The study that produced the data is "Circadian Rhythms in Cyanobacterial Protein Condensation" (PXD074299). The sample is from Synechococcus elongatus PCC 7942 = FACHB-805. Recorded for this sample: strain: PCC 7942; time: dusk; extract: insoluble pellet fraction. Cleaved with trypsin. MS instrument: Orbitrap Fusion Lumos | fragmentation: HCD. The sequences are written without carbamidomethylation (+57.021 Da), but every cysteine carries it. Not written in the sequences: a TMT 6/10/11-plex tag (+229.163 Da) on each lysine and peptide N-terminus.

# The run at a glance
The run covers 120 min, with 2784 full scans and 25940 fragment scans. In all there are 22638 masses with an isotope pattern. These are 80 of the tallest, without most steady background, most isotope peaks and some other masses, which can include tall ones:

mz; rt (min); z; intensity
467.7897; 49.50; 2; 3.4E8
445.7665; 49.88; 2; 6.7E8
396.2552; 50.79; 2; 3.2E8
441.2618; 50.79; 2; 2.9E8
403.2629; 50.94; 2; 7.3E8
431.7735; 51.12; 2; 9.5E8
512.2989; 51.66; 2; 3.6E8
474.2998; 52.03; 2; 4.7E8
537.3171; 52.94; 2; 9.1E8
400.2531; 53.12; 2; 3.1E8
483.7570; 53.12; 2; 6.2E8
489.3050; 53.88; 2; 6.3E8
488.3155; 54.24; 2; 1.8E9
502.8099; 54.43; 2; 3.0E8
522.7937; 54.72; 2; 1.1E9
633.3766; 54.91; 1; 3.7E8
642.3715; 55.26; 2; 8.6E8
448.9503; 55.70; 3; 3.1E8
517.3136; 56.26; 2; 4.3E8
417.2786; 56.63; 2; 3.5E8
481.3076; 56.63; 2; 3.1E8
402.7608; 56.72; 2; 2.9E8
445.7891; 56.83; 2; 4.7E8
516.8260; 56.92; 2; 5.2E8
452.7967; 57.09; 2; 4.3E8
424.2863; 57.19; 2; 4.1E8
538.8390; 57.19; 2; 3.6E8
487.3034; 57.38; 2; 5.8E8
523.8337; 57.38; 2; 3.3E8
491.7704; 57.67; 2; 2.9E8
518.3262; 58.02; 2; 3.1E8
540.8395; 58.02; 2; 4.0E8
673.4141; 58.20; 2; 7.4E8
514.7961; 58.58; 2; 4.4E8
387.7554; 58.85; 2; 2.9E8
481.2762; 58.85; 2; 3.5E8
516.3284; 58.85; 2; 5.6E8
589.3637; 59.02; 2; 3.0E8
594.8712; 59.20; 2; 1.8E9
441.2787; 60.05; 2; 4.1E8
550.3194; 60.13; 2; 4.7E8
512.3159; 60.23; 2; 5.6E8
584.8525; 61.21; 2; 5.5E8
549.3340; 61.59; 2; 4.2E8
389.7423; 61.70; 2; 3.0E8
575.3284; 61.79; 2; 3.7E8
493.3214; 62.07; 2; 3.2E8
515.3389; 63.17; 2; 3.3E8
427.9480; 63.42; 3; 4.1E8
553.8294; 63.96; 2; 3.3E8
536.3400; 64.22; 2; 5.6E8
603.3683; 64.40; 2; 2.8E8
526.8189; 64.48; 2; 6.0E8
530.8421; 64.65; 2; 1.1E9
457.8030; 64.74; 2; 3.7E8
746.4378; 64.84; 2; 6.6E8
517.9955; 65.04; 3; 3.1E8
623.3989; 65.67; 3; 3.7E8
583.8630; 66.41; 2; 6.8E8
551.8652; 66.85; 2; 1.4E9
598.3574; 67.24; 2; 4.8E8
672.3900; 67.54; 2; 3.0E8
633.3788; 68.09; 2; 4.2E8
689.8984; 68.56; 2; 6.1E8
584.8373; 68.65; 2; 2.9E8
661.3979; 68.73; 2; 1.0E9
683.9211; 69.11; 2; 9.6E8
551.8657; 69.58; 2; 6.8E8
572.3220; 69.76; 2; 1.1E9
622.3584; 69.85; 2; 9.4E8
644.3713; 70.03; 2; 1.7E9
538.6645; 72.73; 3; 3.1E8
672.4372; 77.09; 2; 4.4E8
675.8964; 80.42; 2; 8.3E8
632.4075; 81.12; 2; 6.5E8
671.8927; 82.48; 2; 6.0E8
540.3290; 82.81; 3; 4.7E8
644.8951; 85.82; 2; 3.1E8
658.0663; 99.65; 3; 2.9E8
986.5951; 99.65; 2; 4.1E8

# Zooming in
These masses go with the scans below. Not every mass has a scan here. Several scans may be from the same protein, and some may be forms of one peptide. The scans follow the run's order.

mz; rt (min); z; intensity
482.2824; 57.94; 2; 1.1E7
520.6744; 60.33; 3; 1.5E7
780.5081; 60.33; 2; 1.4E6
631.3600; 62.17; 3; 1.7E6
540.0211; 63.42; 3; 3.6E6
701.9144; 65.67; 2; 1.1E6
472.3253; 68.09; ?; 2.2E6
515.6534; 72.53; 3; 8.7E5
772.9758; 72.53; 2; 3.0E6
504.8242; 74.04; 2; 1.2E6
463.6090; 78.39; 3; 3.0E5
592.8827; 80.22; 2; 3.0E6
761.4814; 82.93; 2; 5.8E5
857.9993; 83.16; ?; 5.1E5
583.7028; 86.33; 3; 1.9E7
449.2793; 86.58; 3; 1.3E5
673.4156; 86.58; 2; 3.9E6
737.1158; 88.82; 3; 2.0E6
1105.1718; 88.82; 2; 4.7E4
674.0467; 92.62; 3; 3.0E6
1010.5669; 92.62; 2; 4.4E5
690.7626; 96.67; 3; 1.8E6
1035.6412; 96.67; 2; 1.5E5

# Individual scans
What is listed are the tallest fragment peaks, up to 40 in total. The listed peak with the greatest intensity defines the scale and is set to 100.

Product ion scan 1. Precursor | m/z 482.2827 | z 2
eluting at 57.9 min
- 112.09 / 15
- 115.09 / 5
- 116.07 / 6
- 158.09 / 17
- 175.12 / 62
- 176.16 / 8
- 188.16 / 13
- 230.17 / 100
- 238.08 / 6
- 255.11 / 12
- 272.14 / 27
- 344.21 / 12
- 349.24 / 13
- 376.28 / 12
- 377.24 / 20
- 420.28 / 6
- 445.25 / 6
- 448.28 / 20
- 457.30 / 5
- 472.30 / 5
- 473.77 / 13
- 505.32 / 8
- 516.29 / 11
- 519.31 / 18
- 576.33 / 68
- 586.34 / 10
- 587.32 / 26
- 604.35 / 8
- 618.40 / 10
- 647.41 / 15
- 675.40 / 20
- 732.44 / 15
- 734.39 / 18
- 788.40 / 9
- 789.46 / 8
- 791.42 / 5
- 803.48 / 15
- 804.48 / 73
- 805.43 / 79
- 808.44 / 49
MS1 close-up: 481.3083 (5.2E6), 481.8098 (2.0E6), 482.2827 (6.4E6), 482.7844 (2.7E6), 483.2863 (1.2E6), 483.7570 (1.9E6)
Sequence: FAAGVNR
Confidence: confident
Labelled peaks:
cleaved tag 230.17
b4 576.33
y1 175.12
y2-NH3 272.14
y6 587.32
b1 377.24
b5 675.40
b2 448.28
b3 519.31
y1-NH3 158.09
R-NH3 immonium 112.09
a5 647.41
a1 349.24
prec-NH3^2 473.77
y5 516.29
a2 420.28
y4 445.25

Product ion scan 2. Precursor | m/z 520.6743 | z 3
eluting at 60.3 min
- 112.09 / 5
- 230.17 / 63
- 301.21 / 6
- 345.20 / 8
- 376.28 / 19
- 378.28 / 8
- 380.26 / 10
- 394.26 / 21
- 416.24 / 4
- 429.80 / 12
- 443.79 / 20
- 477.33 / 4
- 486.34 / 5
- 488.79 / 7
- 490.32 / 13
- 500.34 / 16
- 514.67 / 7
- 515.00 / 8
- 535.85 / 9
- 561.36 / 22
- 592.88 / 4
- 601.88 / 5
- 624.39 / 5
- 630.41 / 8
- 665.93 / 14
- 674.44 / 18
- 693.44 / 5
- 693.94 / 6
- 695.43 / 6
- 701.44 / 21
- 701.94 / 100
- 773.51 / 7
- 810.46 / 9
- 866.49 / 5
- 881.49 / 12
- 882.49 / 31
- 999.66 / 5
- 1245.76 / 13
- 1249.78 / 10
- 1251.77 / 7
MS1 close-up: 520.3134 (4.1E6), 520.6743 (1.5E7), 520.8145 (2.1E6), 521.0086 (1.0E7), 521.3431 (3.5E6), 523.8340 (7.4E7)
Sequence: AKEVLANK
Confidence: confident
Labelled peaks:
cleaved tag 230.17
y3 561.36
b3^2 394.26
b4^2 443.79
y1 376.28
y4 674.44
b5^2 500.34
y2 490.32
b6^2 535.85
prec-NH3^3 515.00
y7^2 630.41
prec-H2O^3 514.67
y5 773.51
b1 301.21
b5 999.66
b7^2 592.88

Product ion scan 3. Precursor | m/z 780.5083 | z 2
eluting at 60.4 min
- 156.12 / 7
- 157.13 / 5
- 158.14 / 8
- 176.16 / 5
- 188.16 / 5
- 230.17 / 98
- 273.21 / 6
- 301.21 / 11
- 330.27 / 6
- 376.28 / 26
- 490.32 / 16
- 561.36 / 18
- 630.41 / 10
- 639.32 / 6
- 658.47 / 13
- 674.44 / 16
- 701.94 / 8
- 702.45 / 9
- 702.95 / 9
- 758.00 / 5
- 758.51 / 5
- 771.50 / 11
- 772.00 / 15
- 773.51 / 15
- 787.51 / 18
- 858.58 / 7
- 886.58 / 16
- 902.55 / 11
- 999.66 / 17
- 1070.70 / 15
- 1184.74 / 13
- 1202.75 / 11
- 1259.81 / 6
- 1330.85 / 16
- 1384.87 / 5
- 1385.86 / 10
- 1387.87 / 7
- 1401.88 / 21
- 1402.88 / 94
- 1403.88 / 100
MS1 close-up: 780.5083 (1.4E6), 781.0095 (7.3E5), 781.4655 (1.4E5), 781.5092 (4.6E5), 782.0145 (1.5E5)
The same neutral mass as scan 2, in a different charge state and at about the same time. Recurring here: scan 2's b1, b5, y1, y2, y3, y4, y5 and y7^2.
Sequence: AKEVLANK
Confidence: confident
Labelled peaks:
cleaved tag 230.17
y1 376.28
y3 561.36
b3 787.51
b5 999.66
y4 674.44
b4 886.58
y2 490.32
b6 1070.70
prec-NH3^2 772.00
y5 773.51
b2 658.47
b7 1184.74
y6 902.55
b1 301.21
prec-H2O^2 771.50
y7^2 630.41
a4 858.58
y7 1259.81
a1 273.21

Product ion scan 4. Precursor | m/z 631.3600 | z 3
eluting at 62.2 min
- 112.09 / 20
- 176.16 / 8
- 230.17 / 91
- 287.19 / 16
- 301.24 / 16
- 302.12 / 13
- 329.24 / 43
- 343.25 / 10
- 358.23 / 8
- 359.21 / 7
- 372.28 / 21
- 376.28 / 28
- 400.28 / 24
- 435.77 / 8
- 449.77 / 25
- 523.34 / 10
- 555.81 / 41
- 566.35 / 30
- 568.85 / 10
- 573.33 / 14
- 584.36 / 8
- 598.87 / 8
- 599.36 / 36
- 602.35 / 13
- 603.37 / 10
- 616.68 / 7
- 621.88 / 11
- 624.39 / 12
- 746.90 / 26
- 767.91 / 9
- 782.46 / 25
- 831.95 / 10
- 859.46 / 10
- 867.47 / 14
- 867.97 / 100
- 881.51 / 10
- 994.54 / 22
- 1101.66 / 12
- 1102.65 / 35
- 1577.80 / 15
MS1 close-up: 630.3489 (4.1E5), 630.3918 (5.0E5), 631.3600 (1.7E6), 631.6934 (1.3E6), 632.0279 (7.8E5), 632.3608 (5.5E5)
Sequence: GLPSTGRPDSATFK
Confidence: confident
Labelled peaks:
cleaved tag 230.17
b9^2 555.81
b4-H2O 566.35
y1 376.28
y12^2 746.90
b7^2 449.77
y5 782.46
b2 400.28
y7 994.54
a2 372.28
R-NH3 immonium 112.09
b1 287.19
y3 624.39
y2 523.34
b7-NH3 881.51
b4 584.36

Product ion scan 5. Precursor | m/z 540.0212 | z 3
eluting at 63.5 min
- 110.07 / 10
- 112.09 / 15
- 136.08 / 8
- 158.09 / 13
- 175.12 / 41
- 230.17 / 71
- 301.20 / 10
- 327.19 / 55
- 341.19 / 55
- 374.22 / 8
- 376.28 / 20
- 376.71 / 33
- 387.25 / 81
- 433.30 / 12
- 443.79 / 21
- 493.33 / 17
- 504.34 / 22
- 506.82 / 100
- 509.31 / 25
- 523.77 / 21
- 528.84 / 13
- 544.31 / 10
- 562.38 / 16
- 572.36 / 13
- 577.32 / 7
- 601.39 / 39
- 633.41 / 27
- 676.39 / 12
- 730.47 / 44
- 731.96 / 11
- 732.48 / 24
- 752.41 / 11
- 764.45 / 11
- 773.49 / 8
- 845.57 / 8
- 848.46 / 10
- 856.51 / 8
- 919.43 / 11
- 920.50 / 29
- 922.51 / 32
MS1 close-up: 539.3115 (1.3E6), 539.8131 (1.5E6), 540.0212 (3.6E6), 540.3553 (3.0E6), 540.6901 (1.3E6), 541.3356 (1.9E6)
Sequence: KADIVASVK
Confidence: confident
Labelled peaks:
b3^2 387.25
cleaved tag 230.17
y4 633.41
y5 732.48
b4^2 443.79
y1 376.28
b5^2 493.33
y3 562.38
b7^2 572.36
b6^2 528.84
y6 845.57
b3 773.49

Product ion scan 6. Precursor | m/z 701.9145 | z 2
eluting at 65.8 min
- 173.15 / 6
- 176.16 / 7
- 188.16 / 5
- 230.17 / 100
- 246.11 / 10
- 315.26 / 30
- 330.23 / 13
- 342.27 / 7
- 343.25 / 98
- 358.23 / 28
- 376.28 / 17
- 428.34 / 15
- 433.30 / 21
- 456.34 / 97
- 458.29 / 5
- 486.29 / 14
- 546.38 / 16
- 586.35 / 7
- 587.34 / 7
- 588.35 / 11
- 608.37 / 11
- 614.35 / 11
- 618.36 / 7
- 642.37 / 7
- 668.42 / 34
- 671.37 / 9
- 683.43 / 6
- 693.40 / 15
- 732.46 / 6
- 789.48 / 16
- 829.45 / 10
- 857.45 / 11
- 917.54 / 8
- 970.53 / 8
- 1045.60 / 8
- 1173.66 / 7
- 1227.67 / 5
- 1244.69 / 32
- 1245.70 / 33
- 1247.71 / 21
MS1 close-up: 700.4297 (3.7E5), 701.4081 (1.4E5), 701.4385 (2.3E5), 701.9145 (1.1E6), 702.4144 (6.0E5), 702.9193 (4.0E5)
Sequence: QQQGWLGK
Confidence: confident
Labelled peaks:
cleaved tag 230.17
b1 358.23
y2 433.30
y1 376.28
y3 546.38
y5 789.48
prec-NH3^2 693.40
b2 486.29
a1 330.23
b3 614.35
b5 857.45
a5 829.45
b4 671.37
y6 917.54
y7 1045.60
b6 970.53
a3 586.35
y4 732.46
a2 458.29

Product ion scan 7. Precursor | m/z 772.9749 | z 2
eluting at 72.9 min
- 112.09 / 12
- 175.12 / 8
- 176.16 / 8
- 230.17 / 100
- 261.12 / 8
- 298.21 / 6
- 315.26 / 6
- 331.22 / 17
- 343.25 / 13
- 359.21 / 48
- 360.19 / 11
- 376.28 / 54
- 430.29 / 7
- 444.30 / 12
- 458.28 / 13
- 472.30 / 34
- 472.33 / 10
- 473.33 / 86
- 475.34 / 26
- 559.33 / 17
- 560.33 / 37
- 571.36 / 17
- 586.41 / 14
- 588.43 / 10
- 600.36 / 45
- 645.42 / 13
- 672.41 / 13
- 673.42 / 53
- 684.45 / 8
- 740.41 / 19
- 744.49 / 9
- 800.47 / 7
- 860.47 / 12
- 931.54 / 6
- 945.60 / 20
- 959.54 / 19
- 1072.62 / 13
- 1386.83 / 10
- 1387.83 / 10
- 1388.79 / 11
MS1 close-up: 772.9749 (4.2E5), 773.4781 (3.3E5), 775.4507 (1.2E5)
Sequence: ELQPYVIPK
Confidence: confident
Labelled peaks:
cleaved tag 230.17
y2 473.33
y1 376.28
b1 359.21
b3 600.36
b2 472.30
y6 945.60
b6 959.54
a1 331.22
y3 586.41
b7 1072.62
b5 860.47
a2 444.30
internal PYV 360.19
internal PY 261.12
a6 931.54

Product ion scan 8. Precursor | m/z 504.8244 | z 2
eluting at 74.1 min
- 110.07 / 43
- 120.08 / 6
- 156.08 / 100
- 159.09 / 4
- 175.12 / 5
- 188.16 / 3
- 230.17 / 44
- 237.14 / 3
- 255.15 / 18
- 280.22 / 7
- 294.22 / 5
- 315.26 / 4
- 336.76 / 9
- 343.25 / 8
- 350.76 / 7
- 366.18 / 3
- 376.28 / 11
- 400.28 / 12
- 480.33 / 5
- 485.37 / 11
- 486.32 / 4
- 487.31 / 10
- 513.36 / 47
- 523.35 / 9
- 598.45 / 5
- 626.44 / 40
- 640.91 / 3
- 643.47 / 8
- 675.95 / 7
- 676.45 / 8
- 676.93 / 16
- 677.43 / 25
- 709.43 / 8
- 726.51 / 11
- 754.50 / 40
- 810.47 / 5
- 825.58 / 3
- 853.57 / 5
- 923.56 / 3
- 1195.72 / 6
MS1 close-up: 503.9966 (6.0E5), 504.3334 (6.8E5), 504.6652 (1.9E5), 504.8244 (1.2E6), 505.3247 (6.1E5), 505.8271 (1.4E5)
Sequence: LGILQVH
Confidence: confident
Labelled peaks:
y1 156.08
b3 513.36
cleaved tag 230.17
H immonium 110.07
b4 626.44
b5 754.50
y2 255.15
b2 400.28
a3 485.37
a5 726.51
b1 343.25
b6 853.57
a4 598.45
a1 315.26
a6 825.58
y2-H2O 237.14
y3-NH3 366.18

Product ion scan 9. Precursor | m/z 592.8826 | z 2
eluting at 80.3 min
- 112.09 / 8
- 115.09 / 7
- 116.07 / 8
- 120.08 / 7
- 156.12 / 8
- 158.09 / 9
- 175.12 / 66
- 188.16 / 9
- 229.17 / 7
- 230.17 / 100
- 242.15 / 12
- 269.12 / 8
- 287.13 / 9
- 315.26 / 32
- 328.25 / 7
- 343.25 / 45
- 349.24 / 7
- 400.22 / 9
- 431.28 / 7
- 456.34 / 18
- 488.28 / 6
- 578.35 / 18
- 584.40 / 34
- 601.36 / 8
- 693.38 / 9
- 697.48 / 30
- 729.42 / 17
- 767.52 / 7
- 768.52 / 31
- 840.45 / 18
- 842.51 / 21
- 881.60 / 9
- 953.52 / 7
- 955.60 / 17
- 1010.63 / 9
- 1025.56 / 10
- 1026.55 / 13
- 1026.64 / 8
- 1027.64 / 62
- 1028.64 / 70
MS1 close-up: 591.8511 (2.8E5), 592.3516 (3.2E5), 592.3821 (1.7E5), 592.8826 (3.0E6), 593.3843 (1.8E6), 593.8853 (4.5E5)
Sequence: LIQLALER
Confidence: confident
Labelled peaks:
cleaved tag 230.17
y1 175.12
b1 343.25
b3 584.40
a1 315.26
b5 768.52
b4 697.48
y7 842.51
b2 456.34
y6 729.42
internal IQ 242.15
y2-NH3 287.13
b6 881.60
y1-NH3 158.09
y3-NH3 400.22
y5 601.36
R-NH3 immonium 112.09
y4 488.28

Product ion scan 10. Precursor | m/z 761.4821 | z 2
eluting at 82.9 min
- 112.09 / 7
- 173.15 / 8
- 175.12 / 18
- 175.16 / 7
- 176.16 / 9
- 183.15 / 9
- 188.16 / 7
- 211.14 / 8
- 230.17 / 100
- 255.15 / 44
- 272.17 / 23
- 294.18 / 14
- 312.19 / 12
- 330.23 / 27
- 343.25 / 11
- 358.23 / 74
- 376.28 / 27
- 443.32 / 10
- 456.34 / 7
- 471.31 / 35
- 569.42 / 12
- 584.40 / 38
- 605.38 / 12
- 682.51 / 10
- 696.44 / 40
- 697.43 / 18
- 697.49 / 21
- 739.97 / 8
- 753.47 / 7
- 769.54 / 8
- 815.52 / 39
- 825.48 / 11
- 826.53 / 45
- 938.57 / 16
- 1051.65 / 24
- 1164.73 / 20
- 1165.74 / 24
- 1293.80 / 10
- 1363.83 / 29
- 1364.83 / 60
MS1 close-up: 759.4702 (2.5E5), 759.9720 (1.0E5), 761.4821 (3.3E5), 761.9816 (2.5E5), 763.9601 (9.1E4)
Sequence: QILIEPLTLPR
Confidence: confident
Labelled peaks:
cleaved tag 230.17
b1 358.23
b5 826.53
y2-NH3 255.15
y6 696.44
b3 584.40
b2 471.31
a1 330.23
y10 isotope 1165.74
y9 1051.65
y2 272.17
y10 1164.73
y1 175.12
y6 isotope 697.43
y8 938.57
internal PLT-H2O 294.18
internal PLT 312.19
y7 825.48
a2 443.32
internal PL-CO 183.15
internal PL 211.14
R-NH3 immonium 112.09

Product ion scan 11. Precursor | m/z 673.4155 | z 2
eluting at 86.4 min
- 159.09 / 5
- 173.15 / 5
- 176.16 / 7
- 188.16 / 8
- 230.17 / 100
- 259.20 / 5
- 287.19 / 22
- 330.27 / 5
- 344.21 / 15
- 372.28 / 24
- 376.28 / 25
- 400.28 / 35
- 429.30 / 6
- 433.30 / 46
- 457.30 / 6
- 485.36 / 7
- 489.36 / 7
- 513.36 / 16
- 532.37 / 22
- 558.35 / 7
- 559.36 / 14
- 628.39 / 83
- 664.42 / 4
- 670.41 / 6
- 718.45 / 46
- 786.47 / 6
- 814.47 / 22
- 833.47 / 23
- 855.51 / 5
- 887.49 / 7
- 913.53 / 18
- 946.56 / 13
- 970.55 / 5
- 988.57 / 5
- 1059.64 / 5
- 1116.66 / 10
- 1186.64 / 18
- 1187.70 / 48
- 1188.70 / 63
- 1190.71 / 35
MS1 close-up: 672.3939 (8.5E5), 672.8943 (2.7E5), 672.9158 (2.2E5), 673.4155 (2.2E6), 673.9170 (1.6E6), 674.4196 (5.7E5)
Sequence: GLLDWVGK
Confidence: confident
Labelled peaks:
cleaved tag 230.17
b4 628.39
y4 718.45
y2 433.30
b2 400.28
y1 376.28
a2 372.28
y5 833.47
b1 287.19
y3 532.37
b5 814.47
b6 913.53
b3 513.36
y6 946.56
a3 485.36
a5 786.47
W immonium 159.09
y7 1059.64
b7 970.55
a1 259.20

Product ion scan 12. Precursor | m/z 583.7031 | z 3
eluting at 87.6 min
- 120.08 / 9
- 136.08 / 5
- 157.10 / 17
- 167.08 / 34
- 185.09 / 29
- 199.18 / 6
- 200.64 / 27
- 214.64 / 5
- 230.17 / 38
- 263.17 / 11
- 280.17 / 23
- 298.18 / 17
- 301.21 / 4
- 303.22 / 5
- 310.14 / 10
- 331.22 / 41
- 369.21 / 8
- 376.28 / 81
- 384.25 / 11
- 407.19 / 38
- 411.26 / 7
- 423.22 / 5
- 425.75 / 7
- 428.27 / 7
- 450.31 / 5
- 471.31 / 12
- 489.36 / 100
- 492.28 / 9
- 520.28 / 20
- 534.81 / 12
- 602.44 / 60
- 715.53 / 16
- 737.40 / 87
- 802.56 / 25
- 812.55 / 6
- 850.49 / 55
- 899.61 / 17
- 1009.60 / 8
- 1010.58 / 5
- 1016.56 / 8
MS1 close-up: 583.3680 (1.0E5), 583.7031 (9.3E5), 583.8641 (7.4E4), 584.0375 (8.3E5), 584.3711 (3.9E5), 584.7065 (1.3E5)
Sequence: TPPPDLPSLLLK
Confidence: confident
Labelled peaks:
y2 489.36
b5 737.40
y1 376.28
y3 602.44
b6 850.49
b1 331.22
cleaved tag 230.17
internal PPPD 407.19
internal PS-H2O 167.08
internal PS 185.09
y5 802.56
internal LPS-H2O 280.17
internal PPPDL 520.28
internal LPS 298.18
internal PS-CO 157.10
y6 899.61
y4 715.53
internal PPD 310.14
b8-H2O 1016.56
internal LPSL 411.26
b2 428.27
a1 303.22
y6^2 450.31
internal PPDL 423.22

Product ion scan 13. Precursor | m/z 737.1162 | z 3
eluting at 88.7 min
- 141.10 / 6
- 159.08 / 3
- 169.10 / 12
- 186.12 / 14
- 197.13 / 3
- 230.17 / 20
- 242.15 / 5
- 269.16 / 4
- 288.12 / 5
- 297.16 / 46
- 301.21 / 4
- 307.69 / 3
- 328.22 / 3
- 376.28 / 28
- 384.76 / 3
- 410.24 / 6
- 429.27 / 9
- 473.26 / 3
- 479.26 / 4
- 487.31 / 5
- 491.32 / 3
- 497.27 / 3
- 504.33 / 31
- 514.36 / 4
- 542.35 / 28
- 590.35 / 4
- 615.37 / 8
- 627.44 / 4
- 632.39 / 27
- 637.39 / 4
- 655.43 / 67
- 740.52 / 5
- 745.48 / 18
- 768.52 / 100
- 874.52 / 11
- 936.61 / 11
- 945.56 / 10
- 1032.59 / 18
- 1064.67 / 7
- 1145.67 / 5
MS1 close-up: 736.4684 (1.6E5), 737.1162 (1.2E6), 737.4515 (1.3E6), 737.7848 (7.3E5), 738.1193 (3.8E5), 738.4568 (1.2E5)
Sequence: AQLLIPAQLSAELQQK
Confidence: confident
Labelled peaks:
b5 768.52
b4 655.43
internal PAQ 297.16
y2 504.33
b3 542.35
y1 376.28
y3 632.39
cleaved tag 230.17
y7 1032.59
y4 745.48
internal PA 169.10
y5 874.52
b7 936.61
y6 945.56
b2 429.27
y3-NH3 615.37
b8 1064.67
internal PA-CO 141.10
internal IPAQ 410.24
a5 740.52
y8 1145.67
internal SAE 288.12
y2-NH3 487.31
internal QL 242.15
a3 514.36
a4 627.44
b1 301.21
internal SA 159.08
internal PAQLS 497.27

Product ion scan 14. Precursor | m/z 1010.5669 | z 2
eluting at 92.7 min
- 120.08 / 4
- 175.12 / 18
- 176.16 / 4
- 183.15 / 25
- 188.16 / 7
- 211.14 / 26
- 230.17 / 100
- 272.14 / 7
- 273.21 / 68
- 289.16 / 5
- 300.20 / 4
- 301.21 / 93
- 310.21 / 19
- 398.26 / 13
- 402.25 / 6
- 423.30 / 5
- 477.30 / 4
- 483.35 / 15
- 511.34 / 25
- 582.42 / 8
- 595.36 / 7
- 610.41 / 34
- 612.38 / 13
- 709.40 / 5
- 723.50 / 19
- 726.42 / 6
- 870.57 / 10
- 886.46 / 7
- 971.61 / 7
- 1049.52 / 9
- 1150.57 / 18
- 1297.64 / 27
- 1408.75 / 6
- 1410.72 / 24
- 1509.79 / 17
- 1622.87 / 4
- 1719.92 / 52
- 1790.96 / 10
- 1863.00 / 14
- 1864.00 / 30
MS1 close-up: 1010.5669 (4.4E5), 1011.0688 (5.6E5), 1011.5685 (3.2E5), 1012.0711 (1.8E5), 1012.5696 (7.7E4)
Sequence: APIVLFTYCNPILNR
Confidence: confident
Labelled peaks:
cleaved tag 230.17
b1 301.21
a1 273.21
y14 1719.92
b4 610.41
y10 1297.64
internal PI 211.14
internal PI-CO 183.15
b3 511.34
y11 1410.72
internal PIV 310.21
b5 723.50
y9 1150.57
y1 175.12
y12 1509.79
a3 483.35
b2 398.26
y5 612.38
b6 870.57
y8 1049.52
a4 582.42
b7 971.61
y7 886.46
y2-NH3 272.14
y5-NH3 595.36
y3 402.25
b10 1408.75
y6 726.42
y6-NH3 709.40
internal PIVL 423.30
y2 289.16
F immonium 120.08
y13 1622.87

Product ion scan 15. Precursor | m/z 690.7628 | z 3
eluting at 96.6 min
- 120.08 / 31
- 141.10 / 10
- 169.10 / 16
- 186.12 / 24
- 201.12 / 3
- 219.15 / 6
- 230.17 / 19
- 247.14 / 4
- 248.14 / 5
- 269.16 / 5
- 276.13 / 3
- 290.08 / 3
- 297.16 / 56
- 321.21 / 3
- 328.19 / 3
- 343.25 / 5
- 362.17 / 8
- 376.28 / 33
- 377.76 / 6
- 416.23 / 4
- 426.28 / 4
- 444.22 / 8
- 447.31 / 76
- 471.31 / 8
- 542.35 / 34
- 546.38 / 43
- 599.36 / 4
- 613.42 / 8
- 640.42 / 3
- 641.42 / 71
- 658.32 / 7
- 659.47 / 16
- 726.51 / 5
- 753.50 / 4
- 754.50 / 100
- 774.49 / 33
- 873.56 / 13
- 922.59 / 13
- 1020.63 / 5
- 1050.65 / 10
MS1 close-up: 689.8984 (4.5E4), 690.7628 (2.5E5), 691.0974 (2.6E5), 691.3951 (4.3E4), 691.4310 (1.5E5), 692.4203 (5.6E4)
Sequence: LGAAVLPAQFVDLVAK
Confidence: confident
Labelled peaks:
b6 754.50
y2 447.31
b5 641.42
internal PAQ 297.16
y3 546.38
b4 542.35
y1 376.28
y5 774.49
F immonium 120.08
cleaved tag 230.17
y4 659.47
internal PA 169.10
y6 873.56
b8 922.59
b9 1050.65
internal PA-CO 141.10
a5 613.42
internal FVD 362.17
b3 471.31
internal PAQF 444.22
internal PAQFVD 658.32
internal FV-CO 219.15
y7 1020.63
b1 343.25
a6 726.51
internal QF-CO 248.14
internal FV 247.14
internal QF 276.13
internal VDL 328.19

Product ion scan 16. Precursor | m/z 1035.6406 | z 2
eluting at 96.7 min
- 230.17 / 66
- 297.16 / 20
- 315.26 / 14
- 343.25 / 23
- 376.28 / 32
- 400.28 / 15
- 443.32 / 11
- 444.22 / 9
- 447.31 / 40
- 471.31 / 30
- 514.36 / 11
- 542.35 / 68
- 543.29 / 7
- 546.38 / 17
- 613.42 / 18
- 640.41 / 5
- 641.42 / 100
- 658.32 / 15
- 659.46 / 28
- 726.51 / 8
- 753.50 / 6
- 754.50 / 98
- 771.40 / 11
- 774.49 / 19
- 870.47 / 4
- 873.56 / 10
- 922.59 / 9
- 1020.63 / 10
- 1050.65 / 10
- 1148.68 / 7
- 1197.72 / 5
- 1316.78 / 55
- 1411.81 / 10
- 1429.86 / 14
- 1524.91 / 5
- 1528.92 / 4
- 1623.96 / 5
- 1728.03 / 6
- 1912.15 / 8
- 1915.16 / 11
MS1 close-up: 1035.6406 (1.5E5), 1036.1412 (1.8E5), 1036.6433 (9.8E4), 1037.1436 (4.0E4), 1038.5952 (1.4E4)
The same neutral mass as scan 15, in a different charge state and at about the same time. Recurring here: that scan's b9, y1, y2, y3, y4, y5, y6 and y7.
Sequence: LGAAVLPAQFVDLVAK
Confidence: confident
Labelled peaks:
b5 641.42
b6 754.50
b4 542.35
cleaved tag 230.17
y10 1316.78
y2 447.31
y1 376.28
b3 471.31
y4 659.46
b1 343.25
internal PAQ 297.16
y5 774.49
a5 613.42
y3 546.38
internal PAQFVD 658.32
b2 400.28
y11 1429.86
a1 315.26
a3 443.32
a4 514.36
y7 1020.63
y6 873.56
b9 1050.65
b12 1411.81
internal PAQF 444.22
b8 922.59
a6 726.51
y8 1148.68
internal PAQFV 543.29
y15 1728.03
b13 1524.91
b14 1623.96
b10 1197.72
y12 1528.92

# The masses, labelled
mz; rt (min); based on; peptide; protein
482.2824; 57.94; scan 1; FAAGVNR; ATPase (Q31QL5)
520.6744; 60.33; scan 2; AKEVLANK; clpR
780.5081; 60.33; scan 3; AKEVLANK; clpR
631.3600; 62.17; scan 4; GLPSTGRPDSATFK; opcA
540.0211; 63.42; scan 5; KADIVASVK; Nitrogen assimilation regulatory protein (Q31N12)
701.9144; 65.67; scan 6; QQQGWLGK; Hydrophobe/amphiphile efflux-1 HAE1 (Q31KM0)
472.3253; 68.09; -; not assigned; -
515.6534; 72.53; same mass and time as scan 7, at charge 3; ELQPYVIPK; Nitrogen assimilation regulatory protein (Q31N12)
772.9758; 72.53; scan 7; ELQPYVIPK; Nitrogen assimilation regulatory protein (Q31N12)
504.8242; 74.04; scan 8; LGILQVH; ftsH
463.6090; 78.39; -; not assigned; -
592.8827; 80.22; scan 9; LIQLALER; ddl
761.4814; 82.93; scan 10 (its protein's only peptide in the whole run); QILIEPLTLPR; Methylase involved in ubiquinone/menaquinone biosynthesis-like (Q31S02) (rests on one peptide)
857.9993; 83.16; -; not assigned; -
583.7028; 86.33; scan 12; TPPPDLPSLLLK; clpR
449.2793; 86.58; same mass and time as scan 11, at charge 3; GLLDWVGK; Nitrogen assimilation regulatory protein (Q31N12)
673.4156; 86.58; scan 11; GLLDWVGK; Nitrogen assimilation regulatory protein (Q31N12)
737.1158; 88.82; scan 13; AQLLIPAQLSAELQQK; ddl
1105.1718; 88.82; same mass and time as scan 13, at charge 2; AQLLIPAQLSAELQQK; ddl
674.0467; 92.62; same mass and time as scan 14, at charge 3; APIVLFTYCNPILNR; trpA
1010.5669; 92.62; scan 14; APIVLFTYCNPILNR; trpA
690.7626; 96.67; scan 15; LGAAVLPAQFVDLVAK; ATPase (Q31QL5)
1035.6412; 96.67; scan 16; LGAAVLPAQFVDLVAK; ATPase (Q31QL5)

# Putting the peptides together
- Scans 1, 15 and 16: 2 peptides of ATPase (Synpcc7942_0622, Q31QL5). These scans cover residues 65-80 and 414-420 of its 665 residues.
- Scans 2, 3 and 12: 2 peptides of Putative ATP-dependent Clp protease proteolytic subunit-like (clpR, Q9L4P4). These scans cover residues 20-31 and 164-171 of its 228 residues.
- Scans 5, 7 and 11: 3 peptides of Nitrogen assimilation regulatory protein (Synpcc7942_1527, Q31N12). These scans cover residues 148-156, 239-246 and 322-330 of its 838 residues.
- Scans 9 and 13: 2 peptides of D-alanine--D-alanine ligase (ddl, Q31KL4). These scans cover residues 260-275 and 340-347 of its 347 residues.